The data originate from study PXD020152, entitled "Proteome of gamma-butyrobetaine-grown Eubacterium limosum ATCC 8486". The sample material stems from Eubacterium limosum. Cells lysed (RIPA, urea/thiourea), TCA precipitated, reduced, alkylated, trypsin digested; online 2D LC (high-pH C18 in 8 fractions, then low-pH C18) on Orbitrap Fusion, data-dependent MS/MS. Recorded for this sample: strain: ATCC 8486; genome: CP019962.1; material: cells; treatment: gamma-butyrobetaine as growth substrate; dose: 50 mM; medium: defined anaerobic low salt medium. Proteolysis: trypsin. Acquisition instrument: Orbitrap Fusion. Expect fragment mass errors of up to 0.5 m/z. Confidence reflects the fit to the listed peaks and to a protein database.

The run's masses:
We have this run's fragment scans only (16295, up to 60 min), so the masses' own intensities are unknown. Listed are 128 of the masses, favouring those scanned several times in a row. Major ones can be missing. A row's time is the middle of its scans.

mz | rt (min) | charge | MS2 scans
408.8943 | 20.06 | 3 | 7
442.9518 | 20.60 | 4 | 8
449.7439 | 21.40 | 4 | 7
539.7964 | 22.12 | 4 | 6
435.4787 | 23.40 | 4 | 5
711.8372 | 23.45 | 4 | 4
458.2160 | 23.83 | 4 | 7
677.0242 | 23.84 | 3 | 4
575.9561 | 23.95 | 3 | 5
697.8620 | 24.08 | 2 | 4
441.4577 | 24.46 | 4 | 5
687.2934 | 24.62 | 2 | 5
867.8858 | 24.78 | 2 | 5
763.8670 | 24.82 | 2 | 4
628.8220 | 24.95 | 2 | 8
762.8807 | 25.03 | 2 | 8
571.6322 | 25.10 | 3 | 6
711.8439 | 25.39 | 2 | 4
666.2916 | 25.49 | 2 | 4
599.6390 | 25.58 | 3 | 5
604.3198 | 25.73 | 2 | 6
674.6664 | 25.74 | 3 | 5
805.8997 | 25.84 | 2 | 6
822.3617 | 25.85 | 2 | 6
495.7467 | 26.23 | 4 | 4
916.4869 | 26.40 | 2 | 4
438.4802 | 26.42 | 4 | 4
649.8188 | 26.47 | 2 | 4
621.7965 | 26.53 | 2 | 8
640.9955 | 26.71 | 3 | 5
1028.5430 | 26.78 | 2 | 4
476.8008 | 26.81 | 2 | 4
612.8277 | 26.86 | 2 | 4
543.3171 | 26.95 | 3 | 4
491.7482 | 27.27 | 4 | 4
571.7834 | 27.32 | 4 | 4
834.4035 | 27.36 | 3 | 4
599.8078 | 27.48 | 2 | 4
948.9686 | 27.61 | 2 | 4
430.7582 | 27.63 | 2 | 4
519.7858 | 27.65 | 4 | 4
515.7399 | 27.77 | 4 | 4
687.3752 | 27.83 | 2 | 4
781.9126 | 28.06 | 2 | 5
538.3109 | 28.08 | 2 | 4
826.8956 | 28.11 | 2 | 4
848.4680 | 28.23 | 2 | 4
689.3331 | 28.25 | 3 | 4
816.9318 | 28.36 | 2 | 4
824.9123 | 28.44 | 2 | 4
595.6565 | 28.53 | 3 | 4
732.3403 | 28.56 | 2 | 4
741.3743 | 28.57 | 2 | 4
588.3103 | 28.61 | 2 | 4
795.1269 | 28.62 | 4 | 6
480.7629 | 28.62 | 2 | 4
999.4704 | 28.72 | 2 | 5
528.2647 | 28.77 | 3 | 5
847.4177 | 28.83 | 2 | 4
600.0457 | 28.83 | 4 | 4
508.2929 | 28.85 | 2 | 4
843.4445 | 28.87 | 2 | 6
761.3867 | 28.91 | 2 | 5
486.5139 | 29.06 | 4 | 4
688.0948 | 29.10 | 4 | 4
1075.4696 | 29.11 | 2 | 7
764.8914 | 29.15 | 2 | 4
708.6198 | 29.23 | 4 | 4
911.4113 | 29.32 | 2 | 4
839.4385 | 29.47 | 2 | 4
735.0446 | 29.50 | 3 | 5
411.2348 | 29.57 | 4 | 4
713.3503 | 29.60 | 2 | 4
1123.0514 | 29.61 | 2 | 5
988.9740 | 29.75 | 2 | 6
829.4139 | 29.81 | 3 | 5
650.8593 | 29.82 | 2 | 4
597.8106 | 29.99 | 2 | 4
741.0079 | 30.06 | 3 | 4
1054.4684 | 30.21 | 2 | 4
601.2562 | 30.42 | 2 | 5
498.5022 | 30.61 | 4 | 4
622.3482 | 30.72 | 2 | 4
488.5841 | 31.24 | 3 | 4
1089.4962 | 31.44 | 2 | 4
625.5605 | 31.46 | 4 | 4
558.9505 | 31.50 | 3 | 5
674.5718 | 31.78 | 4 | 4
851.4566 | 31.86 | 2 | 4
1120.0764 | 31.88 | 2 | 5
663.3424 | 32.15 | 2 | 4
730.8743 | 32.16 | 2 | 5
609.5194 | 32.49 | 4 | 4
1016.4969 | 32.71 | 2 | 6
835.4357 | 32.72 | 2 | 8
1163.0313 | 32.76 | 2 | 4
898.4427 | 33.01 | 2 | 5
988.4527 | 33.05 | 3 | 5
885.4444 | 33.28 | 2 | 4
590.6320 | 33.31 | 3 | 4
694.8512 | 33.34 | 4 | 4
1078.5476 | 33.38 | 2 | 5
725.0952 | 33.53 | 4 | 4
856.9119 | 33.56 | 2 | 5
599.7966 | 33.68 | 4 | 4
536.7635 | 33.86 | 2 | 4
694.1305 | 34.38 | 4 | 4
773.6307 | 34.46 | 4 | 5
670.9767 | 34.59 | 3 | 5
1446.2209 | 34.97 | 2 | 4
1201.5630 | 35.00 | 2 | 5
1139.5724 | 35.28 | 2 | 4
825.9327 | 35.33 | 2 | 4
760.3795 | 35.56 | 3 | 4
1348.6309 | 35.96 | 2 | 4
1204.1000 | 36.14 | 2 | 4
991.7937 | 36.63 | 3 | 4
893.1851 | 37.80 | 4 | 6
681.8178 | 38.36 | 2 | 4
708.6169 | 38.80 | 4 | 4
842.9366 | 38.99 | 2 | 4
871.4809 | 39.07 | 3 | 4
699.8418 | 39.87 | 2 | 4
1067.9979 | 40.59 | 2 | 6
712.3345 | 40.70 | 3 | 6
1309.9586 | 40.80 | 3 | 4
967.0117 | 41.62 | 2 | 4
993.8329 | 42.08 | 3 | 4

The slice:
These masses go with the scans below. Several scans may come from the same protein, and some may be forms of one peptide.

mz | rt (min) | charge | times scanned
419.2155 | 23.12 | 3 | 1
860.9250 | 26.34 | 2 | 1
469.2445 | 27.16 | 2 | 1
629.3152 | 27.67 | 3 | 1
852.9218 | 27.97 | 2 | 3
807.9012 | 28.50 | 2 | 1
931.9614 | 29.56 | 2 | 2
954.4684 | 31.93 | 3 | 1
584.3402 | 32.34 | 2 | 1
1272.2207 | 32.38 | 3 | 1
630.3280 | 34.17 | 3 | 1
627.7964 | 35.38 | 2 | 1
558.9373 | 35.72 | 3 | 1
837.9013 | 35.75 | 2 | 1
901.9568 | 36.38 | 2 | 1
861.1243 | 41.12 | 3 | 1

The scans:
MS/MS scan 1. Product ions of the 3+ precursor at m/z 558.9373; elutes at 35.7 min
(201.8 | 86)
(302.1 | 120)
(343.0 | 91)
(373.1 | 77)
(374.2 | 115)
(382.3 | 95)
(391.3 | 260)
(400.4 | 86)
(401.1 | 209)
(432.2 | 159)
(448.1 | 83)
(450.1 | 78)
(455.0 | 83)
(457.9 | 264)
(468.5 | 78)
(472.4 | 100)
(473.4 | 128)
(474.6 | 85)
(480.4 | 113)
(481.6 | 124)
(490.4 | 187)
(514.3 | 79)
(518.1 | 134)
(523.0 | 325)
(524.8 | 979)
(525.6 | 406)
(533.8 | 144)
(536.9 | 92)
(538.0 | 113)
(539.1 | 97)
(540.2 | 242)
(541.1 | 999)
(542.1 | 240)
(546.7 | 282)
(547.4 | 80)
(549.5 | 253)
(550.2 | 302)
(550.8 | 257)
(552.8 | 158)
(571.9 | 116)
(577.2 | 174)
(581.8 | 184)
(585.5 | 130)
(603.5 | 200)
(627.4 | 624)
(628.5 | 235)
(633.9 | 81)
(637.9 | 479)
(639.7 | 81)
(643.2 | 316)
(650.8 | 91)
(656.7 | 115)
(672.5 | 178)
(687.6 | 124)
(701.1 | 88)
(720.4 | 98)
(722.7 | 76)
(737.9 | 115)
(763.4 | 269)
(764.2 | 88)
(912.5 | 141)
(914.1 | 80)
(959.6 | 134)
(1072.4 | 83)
Assignment: DDAVLIGEVWEDASR
Confidence in the match: confident, 99%
From: Alpha-glycosidase (B2M23_07160, A0AAC9QT59)
Ions assigned: b3 = 302.1; b7 2+ = 343.0; y6 2+ = 382.3; b4 = 401.1; y7 2+ = 432.2; y4 = 448.1; b5 = 514.3; y9 2+ = 524.8; b10-H2O 2+ = 541.1; b10 2+ = 550.2; y5 = 577.2; b6 = 627.4; b6 13C = 628.5; y11 2+ = 637.9; y12 2+ = 687.6; y13 2+ = 722.7; y6 = 763.4; y6 13C = 764.2; b9 = 912.5

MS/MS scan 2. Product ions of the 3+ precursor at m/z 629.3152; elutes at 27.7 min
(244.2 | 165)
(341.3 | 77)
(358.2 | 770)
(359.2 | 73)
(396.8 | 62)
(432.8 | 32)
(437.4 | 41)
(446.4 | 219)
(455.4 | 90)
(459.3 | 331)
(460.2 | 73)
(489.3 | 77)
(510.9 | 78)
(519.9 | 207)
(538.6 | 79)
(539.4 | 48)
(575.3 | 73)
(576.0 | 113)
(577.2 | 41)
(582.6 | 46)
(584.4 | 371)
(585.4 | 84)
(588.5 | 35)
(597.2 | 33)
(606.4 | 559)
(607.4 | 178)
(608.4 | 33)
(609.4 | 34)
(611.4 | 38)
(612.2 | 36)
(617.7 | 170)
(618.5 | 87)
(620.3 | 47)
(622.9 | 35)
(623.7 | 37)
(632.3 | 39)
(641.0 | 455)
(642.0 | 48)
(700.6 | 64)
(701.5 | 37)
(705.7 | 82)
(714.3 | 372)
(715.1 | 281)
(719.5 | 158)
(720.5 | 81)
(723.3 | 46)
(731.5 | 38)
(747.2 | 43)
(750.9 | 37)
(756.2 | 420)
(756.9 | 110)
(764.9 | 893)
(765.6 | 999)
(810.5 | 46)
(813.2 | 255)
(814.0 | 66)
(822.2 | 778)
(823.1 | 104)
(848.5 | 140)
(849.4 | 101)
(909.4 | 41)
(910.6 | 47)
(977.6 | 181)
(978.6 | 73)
Assignment: SHIAEQGSVEEIFTNPK
Confidence in the match: confident, 99%
From: ABC transporter (B2M23_12510, A0AAC9QV92)
Ions assigned: y2 = 244.2; y3 = 358.2; y3 13C = 359.2; b9-H2O 2+ = 446.4; b9 2+ = 455.4; y4 = 459.3; y4 13C = 460.2; y8 2+ = 489.3; b10 2+ = 519.9; b11 2+ = 584.4; y5 = 606.4; y5 13C = 607.4; b12 2+ = 641.0; b13 2+ = 714.3; y6 = 719.5; y6 13C = 720.5; b14 2+ = 764.9; b8 = 810.5; b15 2+ = 822.2; y7 = 848.5; b9 = 909.4; y8 = 977.6; y8 13C = 978.6

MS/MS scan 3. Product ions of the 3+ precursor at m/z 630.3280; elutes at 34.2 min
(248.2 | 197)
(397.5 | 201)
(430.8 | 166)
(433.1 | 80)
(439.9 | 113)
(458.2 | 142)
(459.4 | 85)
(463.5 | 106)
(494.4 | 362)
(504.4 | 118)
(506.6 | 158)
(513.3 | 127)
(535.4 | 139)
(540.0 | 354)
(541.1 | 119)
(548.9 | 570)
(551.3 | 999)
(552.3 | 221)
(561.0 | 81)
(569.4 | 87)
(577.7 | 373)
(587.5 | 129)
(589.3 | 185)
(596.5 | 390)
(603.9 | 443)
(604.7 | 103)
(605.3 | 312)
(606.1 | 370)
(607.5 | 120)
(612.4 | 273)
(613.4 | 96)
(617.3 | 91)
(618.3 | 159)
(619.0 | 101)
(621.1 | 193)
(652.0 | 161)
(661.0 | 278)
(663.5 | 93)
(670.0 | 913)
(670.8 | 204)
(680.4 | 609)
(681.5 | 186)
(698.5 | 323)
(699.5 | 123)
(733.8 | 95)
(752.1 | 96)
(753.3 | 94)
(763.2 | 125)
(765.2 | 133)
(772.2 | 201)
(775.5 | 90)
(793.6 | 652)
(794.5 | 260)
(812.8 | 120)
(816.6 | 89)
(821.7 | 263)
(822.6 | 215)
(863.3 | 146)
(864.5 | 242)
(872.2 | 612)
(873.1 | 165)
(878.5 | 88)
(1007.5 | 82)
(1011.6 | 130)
Assignment: EKTDIYQFALEGFVTK
Confidence in the match: confident, 99%
From: Protein GrpE (grpE, A0AAC9QU23)
Ions assigned: y2 = 248.2; y8 2+ = 433.1; b7 2+ = 439.9; y4 = 494.4; y9 2+ = 506.6; b8 2+ = 513.3; b9-H2O 2+ = 540.0; b9 2+ = 548.9; y5 = 551.3; y5 13C = 552.3; b5-H2O = 569.4; b5 or y15 3+ = 587.5; b10-H2O 2+ = 596.5; b10 2+ = 605.3; y11 2+ = 652.0; b11-H2O 2+ = 661.0; b11 2+ = 670.0; y6 = 680.4; y6 13C = 681.5; b12 2+ = 698.5; b13 2+ = 772.2; y7 = 793.6; y7 13C = 794.5; y14 2+ = 816.6; b14 2+ = 821.7; y8 = 864.5; b15 2+ = 872.2; b7 = 878.5; b8-H2O = 1007.5; y9 = 1011.6

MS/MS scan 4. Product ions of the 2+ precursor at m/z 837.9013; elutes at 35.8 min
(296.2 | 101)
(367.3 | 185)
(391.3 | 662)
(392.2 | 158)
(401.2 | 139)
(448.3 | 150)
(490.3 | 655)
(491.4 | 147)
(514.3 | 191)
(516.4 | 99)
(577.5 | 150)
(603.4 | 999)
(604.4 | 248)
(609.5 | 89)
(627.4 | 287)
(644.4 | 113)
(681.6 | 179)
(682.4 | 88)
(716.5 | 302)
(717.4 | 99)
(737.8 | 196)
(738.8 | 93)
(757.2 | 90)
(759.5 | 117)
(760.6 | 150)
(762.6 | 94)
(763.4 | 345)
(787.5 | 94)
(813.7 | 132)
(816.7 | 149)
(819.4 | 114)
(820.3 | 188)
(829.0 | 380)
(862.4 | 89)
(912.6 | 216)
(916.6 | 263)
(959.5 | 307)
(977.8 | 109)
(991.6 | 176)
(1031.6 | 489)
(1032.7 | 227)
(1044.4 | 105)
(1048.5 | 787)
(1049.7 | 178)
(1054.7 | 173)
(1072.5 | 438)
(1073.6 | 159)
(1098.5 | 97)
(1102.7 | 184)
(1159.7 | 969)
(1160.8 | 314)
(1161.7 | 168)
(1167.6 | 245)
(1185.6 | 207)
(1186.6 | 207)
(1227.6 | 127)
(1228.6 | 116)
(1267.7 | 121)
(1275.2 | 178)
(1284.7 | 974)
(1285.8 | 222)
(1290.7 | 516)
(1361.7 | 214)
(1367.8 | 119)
Same neutral mass as scan 1, at another charge and at about the same time. Shared peaks include that scan's b4, b5, b6, b9, y4, y5 and y6.
Assignment: DDAVLIGEVWEDASR
Confidence in the match: confident, 99%
From: Alpha-glycosidase (B2M23_07160, A0AAC9QT59)
Ions assigned: b4 = 401.2; y4 = 448.3; b5 = 514.3; y5 = 577.5; b6-H2O = 609.5; b6 = 627.4; y6 = 763.4; prec-H2O 2+ = 829.0; y7 = 862.4; b9 = 912.6; y8 = 991.6; y9 = 1048.5; b10 = 1098.5; b11 = 1227.6; b11 13C = 1228.6

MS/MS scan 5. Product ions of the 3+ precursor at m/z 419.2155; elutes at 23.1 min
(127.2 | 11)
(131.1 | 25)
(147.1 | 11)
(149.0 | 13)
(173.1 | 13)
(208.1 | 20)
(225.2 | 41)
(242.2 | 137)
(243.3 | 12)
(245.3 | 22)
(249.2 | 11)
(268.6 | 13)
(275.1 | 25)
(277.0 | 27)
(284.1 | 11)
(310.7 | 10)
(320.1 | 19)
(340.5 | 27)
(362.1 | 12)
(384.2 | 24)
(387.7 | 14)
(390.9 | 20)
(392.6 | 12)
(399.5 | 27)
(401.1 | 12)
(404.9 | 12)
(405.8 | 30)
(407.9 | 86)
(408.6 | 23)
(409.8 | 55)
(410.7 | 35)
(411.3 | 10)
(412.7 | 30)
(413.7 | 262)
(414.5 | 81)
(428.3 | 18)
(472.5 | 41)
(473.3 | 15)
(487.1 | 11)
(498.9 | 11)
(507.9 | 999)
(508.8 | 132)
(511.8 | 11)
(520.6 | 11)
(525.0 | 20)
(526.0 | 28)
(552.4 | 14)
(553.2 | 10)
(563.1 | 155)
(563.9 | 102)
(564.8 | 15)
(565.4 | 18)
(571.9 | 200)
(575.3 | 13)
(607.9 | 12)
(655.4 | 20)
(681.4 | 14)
Assignment: LQADFENYKK
Confidence in the match: confident, 99%
From: Protein GrpE (grpE, A0AAC9QU23)
Ions assigned: b2-NH3 = 225.2; b2 = 242.2; y2 = 275.1; y6-H2O 2+ = 405.8; b7 2+ = 409.8; y7 2+ = 472.5; y8 2+ = 507.9; y9-H2O 2+ or y9-NH3 2+ = 563.1; y9 2+ = 571.9

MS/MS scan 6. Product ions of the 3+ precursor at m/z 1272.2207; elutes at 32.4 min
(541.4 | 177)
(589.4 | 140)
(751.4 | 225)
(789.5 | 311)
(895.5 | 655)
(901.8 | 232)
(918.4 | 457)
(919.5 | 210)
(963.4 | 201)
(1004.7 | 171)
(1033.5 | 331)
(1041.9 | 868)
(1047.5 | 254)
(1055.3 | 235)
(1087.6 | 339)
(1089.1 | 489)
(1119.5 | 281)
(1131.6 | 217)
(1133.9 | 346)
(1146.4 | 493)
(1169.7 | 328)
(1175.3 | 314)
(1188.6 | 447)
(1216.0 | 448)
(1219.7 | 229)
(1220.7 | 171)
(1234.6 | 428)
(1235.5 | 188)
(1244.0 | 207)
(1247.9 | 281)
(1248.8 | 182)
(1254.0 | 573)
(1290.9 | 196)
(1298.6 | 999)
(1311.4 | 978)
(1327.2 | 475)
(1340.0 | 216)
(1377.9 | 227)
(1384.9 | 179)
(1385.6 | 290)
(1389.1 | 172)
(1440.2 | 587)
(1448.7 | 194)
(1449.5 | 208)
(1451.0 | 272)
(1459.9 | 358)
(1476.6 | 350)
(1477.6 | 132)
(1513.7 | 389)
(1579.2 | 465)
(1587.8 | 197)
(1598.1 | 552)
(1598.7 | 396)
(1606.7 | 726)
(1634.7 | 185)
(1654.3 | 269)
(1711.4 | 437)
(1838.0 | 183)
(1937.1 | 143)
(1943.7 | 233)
Assignment: M(ox)EQNVDETVKEEATEEQTTEEQTAEEAVEDVEK via the M+1 peak
Confidence in the match: unlikely, 35%
Alternatives: M(ox)EQNVDETVKEEATEEQ(deam)TTEEQTAEEAVEDVEK - unlikely, 20%; M(ox)EQN(deam)VDETVKEEATEEQTTEEQTAEEAVEDVEK - unlikely, 15%; M(ox)EQNVDETVKEEATEEQTTEEQ(deam)TAEEAVEDVEK - unlikely, 5%; none of these - unlikely, 25%
From: Protein GrpE (grpE, A0AAC9QU23), if the peptide is right
Ions assigned (first sequence): y7 = 789.5; y8 = 918.4; y8 13C = 919.5; b8 = 963.4; y9 = 1047.5; b20 2+ = 1169.7; y11 = 1219.7; y11 13C = 1220.7; y22 2+ = 1247.9; b23-H2O 2+ or b23-NH3 2+ = 1340.0; b12 or b25 2+ = 1448.7; y13 = 1476.6; y13 13C = 1477.6; y14-H2O = 1587.8; b28 2+ = 1598.1; b30-H2O 2+ = 1711.4

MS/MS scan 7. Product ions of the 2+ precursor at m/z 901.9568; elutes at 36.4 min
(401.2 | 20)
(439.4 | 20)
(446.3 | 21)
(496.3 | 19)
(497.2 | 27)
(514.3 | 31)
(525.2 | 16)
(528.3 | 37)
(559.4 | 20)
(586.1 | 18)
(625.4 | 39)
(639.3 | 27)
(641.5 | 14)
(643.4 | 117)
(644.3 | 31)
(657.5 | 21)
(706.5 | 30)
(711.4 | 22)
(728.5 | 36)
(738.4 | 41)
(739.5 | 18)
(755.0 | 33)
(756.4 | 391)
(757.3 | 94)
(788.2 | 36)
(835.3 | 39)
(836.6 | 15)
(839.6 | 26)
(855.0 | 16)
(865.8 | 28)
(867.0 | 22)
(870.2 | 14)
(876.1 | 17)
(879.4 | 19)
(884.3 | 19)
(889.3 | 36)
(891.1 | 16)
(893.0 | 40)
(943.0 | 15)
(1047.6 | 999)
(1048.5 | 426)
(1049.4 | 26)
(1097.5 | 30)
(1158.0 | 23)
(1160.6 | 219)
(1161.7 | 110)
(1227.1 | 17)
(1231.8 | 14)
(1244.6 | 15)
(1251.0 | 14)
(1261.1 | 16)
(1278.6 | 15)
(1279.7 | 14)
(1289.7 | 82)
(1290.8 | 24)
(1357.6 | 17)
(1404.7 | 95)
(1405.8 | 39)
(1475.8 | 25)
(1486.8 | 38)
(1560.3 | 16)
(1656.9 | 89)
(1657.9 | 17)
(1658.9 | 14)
Assignment: LDVADELPDEFIEGIK
Confidence in the match: confident, 99%
From: Alpha-glycosidase (B2M23_07160, A0AAC9QT59)
Ions assigned: y4 = 446.3; b5-H2O = 496.3; b5-NH3 = 497.2; b5 = 514.3; b6-H2O = 625.4; b6 = 643.4; b6 13C = 644.3; y6 = 706.5; a7 = 728.5; b7 = 756.4; b7 13C = 757.3; y14 2+ = 788.2; prec-H2O 2+ = 893.0; y9 = 1047.6; y9 13C = 1048.5; b10 = 1097.5; y10 = 1160.6; y10 13C = 1161.7; b11 = 1244.6; y11 = 1289.7; y11 13C = 1290.8; y12 = 1404.7; y12 13C = 1405.8; y13 = 1475.8; b13 = 1486.8; b15 = 1656.9; b15 13C = 1657.9

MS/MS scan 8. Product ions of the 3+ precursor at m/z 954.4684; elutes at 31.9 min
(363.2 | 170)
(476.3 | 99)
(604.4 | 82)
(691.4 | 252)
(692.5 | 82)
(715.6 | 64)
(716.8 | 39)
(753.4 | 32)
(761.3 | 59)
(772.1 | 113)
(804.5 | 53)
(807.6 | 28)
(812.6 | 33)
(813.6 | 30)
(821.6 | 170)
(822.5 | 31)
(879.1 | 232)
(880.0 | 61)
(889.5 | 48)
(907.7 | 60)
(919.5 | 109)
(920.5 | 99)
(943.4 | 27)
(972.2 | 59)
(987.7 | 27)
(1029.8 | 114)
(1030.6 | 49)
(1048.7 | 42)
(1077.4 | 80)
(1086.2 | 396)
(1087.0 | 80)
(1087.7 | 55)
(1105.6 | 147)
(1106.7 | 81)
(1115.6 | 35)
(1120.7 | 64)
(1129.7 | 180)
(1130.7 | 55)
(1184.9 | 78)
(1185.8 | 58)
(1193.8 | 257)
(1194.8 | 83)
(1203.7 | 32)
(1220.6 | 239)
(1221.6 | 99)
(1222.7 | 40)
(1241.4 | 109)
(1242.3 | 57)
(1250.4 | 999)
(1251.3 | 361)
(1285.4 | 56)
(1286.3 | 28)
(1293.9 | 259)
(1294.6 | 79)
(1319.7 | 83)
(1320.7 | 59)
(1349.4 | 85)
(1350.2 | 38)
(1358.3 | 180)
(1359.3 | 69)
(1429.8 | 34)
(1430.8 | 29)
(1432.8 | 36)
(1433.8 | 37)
Assignment: C(cam)MNLLEKPTEGGVLVDGEDISQISEK
Confidence in the match: confident, 99%
From: ABC transporter (B2M23_12510, A0AAC9QV92)
Ions assigned: y3 = 363.2; y4 = 476.3; y5 = 604.4; y6 = 691.4; y6 13C = 692.5; b13 2+ = 715.6; b6 = 761.3; b14 2+ = 772.1; y7 = 804.5; b15 2+ = 821.6; b16 2+ or y17-H2O 2+ = 879.1; b7 = 889.5; b17 2+ = 907.7; y8 = 919.5; b18 2+ = 972.2; b19 2+ = 1029.8; y9 = 1048.7; b20 2+ = 1086.2; y10 = 1105.6; y10 13C = 1106.7; y21 2+ = 1115.6; b21-H2O 2+ = 1120.7; b21 2+ = 1129.7; b22 2+ = 1193.8; y11-NH3 = 1203.7; y11 = 1220.6; y11 13C = 1221.6; b23 2+ = 1250.4; b24 2+ = 1293.9; y12 = 1319.7; y12 13C = 1320.7; b25-H2O 2+ = 1349.4; b25 2+ = 1358.3; b13 = 1429.8; b13 13C = 1430.8; y13 = 1432.8; y13 13C = 1433.8

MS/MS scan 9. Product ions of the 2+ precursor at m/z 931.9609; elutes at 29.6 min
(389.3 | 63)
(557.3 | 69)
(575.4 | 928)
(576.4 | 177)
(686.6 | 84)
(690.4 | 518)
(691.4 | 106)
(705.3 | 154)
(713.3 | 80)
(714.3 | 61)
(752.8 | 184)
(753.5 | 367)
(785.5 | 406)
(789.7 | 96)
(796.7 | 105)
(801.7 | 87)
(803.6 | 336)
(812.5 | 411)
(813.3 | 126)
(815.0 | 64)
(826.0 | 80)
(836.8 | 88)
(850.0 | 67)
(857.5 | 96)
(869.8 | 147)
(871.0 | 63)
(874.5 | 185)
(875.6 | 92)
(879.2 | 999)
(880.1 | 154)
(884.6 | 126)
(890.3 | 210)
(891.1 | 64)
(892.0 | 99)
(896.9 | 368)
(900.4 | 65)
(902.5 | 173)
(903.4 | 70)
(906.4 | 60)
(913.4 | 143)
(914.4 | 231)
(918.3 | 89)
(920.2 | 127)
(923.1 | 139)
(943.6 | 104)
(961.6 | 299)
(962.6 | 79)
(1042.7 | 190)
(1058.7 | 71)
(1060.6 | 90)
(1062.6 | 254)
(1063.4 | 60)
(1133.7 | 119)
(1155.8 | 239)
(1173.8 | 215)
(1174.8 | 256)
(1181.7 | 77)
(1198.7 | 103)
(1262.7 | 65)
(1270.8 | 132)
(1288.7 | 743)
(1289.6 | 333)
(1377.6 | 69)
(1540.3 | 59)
Assignment: VLLC(cam)DEATSALDPTTTR
Confidence in the match: confident, 99%
From: ABC transporter (B2M23_12510, A0AAC9QV92)
Ions assigned: y5-H2O = 557.3; y5 = 575.4; y5 13C = 576.4; y6 = 690.4; y6 13C = 691.4; y7-H2O = 785.5; y7 = 803.6; y15 2+ = 826.0; y8-NH3 = 857.5; y8 = 874.5; y8 13C = 875.6; b8 = 902.5; b8 13C = 903.4; prec-H2O 2+ = 923.1; y9-H2O = 943.6; y9 = 961.6; y9 13C = 962.6; b10 = 1060.6; y10 = 1062.6; y11 = 1133.7; b11 = 1173.8; y12 = 1262.7; b12 = 1288.7; b12 13C = 1289.6

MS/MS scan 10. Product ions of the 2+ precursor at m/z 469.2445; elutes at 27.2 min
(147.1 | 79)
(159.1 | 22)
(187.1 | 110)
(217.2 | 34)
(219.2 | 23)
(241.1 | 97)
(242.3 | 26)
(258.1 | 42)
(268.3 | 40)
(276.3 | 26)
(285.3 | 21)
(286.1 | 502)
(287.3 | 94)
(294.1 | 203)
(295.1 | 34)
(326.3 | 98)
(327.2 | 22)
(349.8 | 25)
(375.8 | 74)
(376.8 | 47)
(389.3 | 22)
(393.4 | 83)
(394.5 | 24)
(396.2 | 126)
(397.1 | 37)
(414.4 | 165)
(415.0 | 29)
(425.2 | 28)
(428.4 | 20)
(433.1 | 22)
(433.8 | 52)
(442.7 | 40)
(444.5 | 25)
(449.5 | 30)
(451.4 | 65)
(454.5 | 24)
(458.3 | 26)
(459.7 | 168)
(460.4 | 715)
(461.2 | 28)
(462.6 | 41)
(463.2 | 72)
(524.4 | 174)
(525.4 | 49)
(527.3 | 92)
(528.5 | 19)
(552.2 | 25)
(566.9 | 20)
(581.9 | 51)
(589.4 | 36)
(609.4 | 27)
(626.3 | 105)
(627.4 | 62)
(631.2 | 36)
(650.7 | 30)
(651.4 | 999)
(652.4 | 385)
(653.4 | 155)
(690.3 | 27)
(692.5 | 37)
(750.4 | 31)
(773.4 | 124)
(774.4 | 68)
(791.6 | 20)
Assignment: EGVQMVFK
Confidence in the match: confident, 99%
From: Protein GrpE (grpE, A0AAC9QU23)
Ions assigned: y1 = 147.1; a2 = 159.1; b2 = 187.1; a3 = 258.1; b3-H2O = 268.3; y2-H2O = 276.3; b3 = 286.1; y2 = 294.1; y3 = 393.4; y3 13C = 394.5; b4-H2O = 396.2; b4 = 414.4; prec-H2O 2+ = 460.4; y4 = 524.4; y4 13C = 525.4; b5-H2O = 527.3; b6-H2O = 626.3; y5 = 652.4; y5 13C = 653.4; b7-H2O = 773.4

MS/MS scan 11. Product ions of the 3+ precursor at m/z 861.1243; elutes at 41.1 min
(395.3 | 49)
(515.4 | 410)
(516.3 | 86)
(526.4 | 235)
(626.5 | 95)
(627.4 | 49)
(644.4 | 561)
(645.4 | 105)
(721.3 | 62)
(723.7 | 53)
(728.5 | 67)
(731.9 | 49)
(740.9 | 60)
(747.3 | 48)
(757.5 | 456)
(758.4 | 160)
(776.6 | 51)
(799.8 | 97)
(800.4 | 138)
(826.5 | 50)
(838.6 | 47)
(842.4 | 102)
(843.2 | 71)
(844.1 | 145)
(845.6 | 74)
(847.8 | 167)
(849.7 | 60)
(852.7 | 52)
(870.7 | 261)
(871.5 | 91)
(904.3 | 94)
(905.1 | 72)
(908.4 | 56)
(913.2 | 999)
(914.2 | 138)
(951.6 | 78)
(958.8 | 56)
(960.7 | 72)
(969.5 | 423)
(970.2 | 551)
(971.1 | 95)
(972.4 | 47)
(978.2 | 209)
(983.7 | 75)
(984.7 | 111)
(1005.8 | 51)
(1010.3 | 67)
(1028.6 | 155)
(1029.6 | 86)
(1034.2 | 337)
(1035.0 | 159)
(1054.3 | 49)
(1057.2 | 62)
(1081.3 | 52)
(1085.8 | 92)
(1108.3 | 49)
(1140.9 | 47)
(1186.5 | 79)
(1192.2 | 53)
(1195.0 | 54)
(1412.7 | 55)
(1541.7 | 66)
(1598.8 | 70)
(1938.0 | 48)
Assignment: GLELLTNNEEDLEQIILEPLSAK
Confidence in the match: probable, 90%
From: Alpha-glycosidase (B2M23_07160, A0AAC9QT59)
Ions assigned: b4-H2O = 395.3; y5 = 515.4; y5 13C = 516.3; b5 = 526.4; y6-H2O = 626.5; y6 = 644.4; y6 13C = 645.4; y7 = 757.5; y7 13C = 758.4; y14 2+ or b14 2+ = 799.8; b8-NH3 = 838.6; y8-H2O = 852.7; y8 = 870.7; y8 13C = 871.5; b16-H2O 2+ = 904.3; b16 2+ = 913.2; b17-H2O 2+ = 960.7; b17 2+ = 969.5; y17 2+ = 978.2; y9 = 983.7; b9 = 984.7; y18 2+ = 1028.6; b18 2+ = 1034.2; b14 = 1598.8; b17 = 1938.0

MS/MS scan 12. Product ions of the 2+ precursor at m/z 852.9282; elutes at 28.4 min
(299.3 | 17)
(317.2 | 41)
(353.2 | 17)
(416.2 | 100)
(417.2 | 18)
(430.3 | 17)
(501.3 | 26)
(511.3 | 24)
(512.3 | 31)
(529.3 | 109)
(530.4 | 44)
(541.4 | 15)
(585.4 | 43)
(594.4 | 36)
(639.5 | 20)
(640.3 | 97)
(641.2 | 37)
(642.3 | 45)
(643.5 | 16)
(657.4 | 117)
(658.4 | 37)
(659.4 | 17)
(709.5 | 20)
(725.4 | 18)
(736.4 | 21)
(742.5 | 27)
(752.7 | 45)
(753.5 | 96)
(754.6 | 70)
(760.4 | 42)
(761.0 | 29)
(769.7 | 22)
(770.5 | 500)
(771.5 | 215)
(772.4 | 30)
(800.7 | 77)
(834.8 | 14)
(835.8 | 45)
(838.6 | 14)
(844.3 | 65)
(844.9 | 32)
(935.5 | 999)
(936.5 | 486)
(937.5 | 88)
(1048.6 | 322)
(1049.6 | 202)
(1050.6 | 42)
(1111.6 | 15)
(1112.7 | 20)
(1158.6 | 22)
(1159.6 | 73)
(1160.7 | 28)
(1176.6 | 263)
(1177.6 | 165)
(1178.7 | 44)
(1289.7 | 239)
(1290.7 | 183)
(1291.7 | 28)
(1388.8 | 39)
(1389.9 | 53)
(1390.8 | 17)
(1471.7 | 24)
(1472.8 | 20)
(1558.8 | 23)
Assignment: GQMVIQLPEDSTTASK
Confidence in the match: confident, 99%
From: ABC transporter (B2M23_12510, A0AAC9QV92)
Ions assigned: b3 = 317.2; b4 = 416.2; b4 13C = 417.2; a5 = 501.3; b5-H2O = 511.3; b5-NH3 = 512.3; b5 = 529.3; b5 13C = 530.4; y6 = 594.4; b6-H2O = 639.5; b6-NH3 = 640.3; b6-NH3 13C = 641.2; b6 = 657.4; b6 13C = 658.4; y7 = 709.5; a7 = 742.5; b7-NH3 = 753.5; y14 2+ = 760.4; b7 = 770.5; b7 13C = 771.5; y9 = 935.5; y9 13C = 936.5; y10 = 1048.6; y10 13C = 1049.6; b10 = 1111.6; y11-H2O = 1158.6; y11-NH3 = 1159.6; y11-NH3 13C = 1160.7; y11 = 1176.6; y11 13C = 1177.6; y12 = 1289.7; y12 13C = 1290.7; y13 = 1388.8; b14 = 1471.7; b14 13C = 1472.8; b15 = 1558.8

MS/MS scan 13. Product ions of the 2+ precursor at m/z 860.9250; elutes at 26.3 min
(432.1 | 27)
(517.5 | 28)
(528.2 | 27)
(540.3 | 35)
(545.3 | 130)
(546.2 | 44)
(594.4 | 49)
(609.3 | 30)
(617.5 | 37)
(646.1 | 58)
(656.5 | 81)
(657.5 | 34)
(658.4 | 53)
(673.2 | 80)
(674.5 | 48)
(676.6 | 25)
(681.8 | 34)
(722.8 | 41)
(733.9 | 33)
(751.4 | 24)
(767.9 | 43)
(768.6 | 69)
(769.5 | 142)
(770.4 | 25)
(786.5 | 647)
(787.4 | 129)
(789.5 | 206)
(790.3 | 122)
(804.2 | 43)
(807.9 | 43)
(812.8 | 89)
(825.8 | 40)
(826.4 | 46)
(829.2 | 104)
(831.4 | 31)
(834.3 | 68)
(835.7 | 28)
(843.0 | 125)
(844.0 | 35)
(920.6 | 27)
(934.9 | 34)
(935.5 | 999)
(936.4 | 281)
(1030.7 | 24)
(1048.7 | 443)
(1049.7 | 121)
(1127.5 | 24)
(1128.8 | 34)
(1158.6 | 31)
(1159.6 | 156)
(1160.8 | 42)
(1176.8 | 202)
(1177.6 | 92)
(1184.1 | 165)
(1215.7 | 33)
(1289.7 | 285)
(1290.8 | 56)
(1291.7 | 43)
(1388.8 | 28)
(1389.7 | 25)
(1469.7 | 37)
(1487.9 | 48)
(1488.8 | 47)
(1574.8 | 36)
Compared with scan 12, this peptide measures about 15.99 Da heavier. Recurring here: scan 12's y6, y9, y10, y11, y12 and y13. Moved by the same mass: that scan's b4 to 432.1, b5 to 545.3, b7 to 786.5, b10 to 1127.5, b14 to 1487.9.
Assignment: GQM(ox)VIQLPEDSTTASK
Confidence in the match: confident, 99%
From: ABC transporter (B2M23_12510, A0AAC9QV92)
Ions assigned: b4 = 432.1; a5 = 517.5; b5 = 545.3; b5 13C = 546.2; y6 = 594.4; b6-NH3 = 656.5; b6-NH3 13C = 657.5; b7-NH3 = 769.5; b7-NH3 13C = 770.4; b7 = 786.5; b7 13C = 787.4; y9 = 935.5; y9 13C = 936.4; y10 = 1048.7; y10 13C = 1049.7; b10 = 1127.5; y11-H2O = 1158.6; y11-NH3 = 1159.6; y11-NH3 13C = 1160.8; y11 = 1176.8; y11 13C = 1177.6; y12 = 1289.7; y12 13C = 1290.8; y13 = 1388.8; y13 13C = 1389.7; b14-H2O = 1469.7; b14 = 1487.9; b14 13C = 1488.8; b15 = 1574.8

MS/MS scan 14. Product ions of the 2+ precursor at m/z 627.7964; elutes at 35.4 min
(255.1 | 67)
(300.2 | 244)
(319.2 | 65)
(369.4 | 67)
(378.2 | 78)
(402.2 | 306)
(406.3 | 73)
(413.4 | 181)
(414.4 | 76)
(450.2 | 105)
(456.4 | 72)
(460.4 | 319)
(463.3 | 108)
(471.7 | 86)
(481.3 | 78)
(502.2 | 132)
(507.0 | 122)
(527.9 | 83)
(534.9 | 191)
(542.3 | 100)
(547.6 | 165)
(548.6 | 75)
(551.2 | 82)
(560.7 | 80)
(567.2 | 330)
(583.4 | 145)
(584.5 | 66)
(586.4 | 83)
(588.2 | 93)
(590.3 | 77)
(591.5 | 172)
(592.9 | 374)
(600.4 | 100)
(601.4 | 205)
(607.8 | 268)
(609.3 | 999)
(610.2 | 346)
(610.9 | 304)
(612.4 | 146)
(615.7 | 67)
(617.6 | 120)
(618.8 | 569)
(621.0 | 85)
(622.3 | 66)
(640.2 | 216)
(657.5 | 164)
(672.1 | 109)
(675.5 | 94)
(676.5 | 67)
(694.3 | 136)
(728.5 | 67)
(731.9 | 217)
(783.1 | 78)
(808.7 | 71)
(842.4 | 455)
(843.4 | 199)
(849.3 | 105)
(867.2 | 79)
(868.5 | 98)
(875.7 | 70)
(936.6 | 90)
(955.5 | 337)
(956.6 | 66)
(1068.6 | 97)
Assignment: DALINFMMGDK
Confidence in the match: confident, 99%
From: Alpha-glycosidase (B2M23_07160, A0AAC9QT59)
Ions assigned: b3 = 300.2; y3 = 319.2; b4 = 413.4; y4 = 450.2; y9 2+ = 534.9; prec-H2O 2+ = 618.8; y6 = 728.5; y7 = 842.4; y7 13C = 843.4; b8 = 936.6; y8 = 955.5; y8 13C = 956.6; y9 = 1068.6

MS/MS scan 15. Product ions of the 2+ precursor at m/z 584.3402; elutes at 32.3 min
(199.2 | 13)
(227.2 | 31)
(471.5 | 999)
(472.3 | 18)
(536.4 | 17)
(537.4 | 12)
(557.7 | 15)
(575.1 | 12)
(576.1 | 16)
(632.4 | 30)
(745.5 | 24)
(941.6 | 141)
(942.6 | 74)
Assignment: LLPVLDNLDR
Confidence in the match: probable, 90%
From: Protein GrpE (grpE, A0AAC9QU23)
Ions assigned: b2 = 227.2; y8 2+ = 471.5; b5 = 536.4; y5 = 632.4; y6 = 745.5; y8 = 941.6; y8 13C = 942.6

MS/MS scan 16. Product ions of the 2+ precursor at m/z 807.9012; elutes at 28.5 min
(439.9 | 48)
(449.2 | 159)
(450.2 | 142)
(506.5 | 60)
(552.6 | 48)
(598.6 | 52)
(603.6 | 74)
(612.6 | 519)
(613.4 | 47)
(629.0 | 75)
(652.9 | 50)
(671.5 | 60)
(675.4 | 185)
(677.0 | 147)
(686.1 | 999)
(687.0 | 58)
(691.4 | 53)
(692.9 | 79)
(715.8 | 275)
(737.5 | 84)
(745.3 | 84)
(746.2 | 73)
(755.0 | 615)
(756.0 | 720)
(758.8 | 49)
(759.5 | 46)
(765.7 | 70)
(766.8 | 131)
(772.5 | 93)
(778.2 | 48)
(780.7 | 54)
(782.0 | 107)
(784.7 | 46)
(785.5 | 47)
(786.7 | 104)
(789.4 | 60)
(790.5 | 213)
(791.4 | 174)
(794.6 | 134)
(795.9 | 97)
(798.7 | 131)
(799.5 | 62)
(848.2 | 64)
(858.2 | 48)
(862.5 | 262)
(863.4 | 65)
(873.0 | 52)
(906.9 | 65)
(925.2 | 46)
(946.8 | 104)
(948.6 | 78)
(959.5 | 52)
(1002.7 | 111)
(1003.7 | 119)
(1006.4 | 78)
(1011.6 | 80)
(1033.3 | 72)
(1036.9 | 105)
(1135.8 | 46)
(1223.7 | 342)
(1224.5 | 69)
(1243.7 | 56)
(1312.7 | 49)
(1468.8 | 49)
Assignment: MIFPDGENLTGHVGK
Confidence in the match: confident, 99%
From: ABC transporter (B2M23_12510, A0AAC9QV92)
Ions assigned: y10 2+ = 506.5; y12 2+ = 612.6; y13-H2O 2+ = 677.0; y13 2+ = 686.1; b7 = 790.5; prec-H2O 2+ = 798.7; y10 = 1011.6; y12 = 1223.7; y12 13C = 1224.5; b12 = 1312.7; b14 = 1468.8

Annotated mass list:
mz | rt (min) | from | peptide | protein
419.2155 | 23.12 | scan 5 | LQADFENYKK | grpE
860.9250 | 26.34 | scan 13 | GQM(ox)VIQLPEDSTTASK | ABC transporter (A0AAC9QV92)
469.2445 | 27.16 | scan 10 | EGVQMVFK | grpE
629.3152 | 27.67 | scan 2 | SHIAEQGSVEEIFTNPK | ABC transporter (A0AAC9QV92)
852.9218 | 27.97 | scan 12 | GQMVIQLPEDSTTASK | ABC transporter (A0AAC9QV92)
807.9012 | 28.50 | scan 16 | MIFPDGENLTGHVGK | ABC transporter (A0AAC9QV92)
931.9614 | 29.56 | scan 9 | VLLC(cam)DEATSALDPTTTR | ABC transporter (A0AAC9QV92)
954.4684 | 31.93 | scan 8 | C(cam)MNLLEKPTEGGVLVDGEDISQISEK | ABC transporter (A0AAC9QV92)
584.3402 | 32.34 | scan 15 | LLPVLDNLDR | grpE
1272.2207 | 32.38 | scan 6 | M(ox)EQNVDETVKEEATEEQTTEEQTAEEAVEDVEK via the M+1 peak (only a guess) | grpE, if the peptide is right
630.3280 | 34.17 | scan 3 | EKTDIYQFALEGFVTK | grpE
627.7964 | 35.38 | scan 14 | DALINFMMGDK | Alpha-glycosidase (A0AAC9QT59)
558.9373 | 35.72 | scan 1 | DDAVLIGEVWEDASR | Alpha-glycosidase (A0AAC9QT59)
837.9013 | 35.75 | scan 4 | DDAVLIGEVWEDASR | Alpha-glycosidase (A0AAC9QT59)
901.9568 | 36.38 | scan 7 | LDVADELPDEFIEGIK | Alpha-glycosidase (A0AAC9QT59)
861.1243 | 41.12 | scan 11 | GLELLTNNEEDLEQIILEPLSAK | Alpha-glycosidase (A0AAC9QT59)

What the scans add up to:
- Scans 1, 4, 7, 11 and 14: 4 peptides of Alpha-glycosidase (B2M23_07160, A0AAC9QT59). These scans cover residues 340-355, 363-377, 403-413 and 594-616 of its 645 residues.
- Scans 2, 8, 9, 12, 13 and 16: 5 peptides of ABC transporter (B2M23_12510, A0AAC9QV92). These scans cover residues 61-86, 172-188, 228-244, 251-265 and 309-324 of its 344 residues.
- Scans 3, 5, 10 and 15: 4 peptides of Protein GrpE (grpE, A0AAC9QU23). These scans cover residues 58-67, 72-97 and 112-119 of its 186 residues. Scan 6 may belong here too.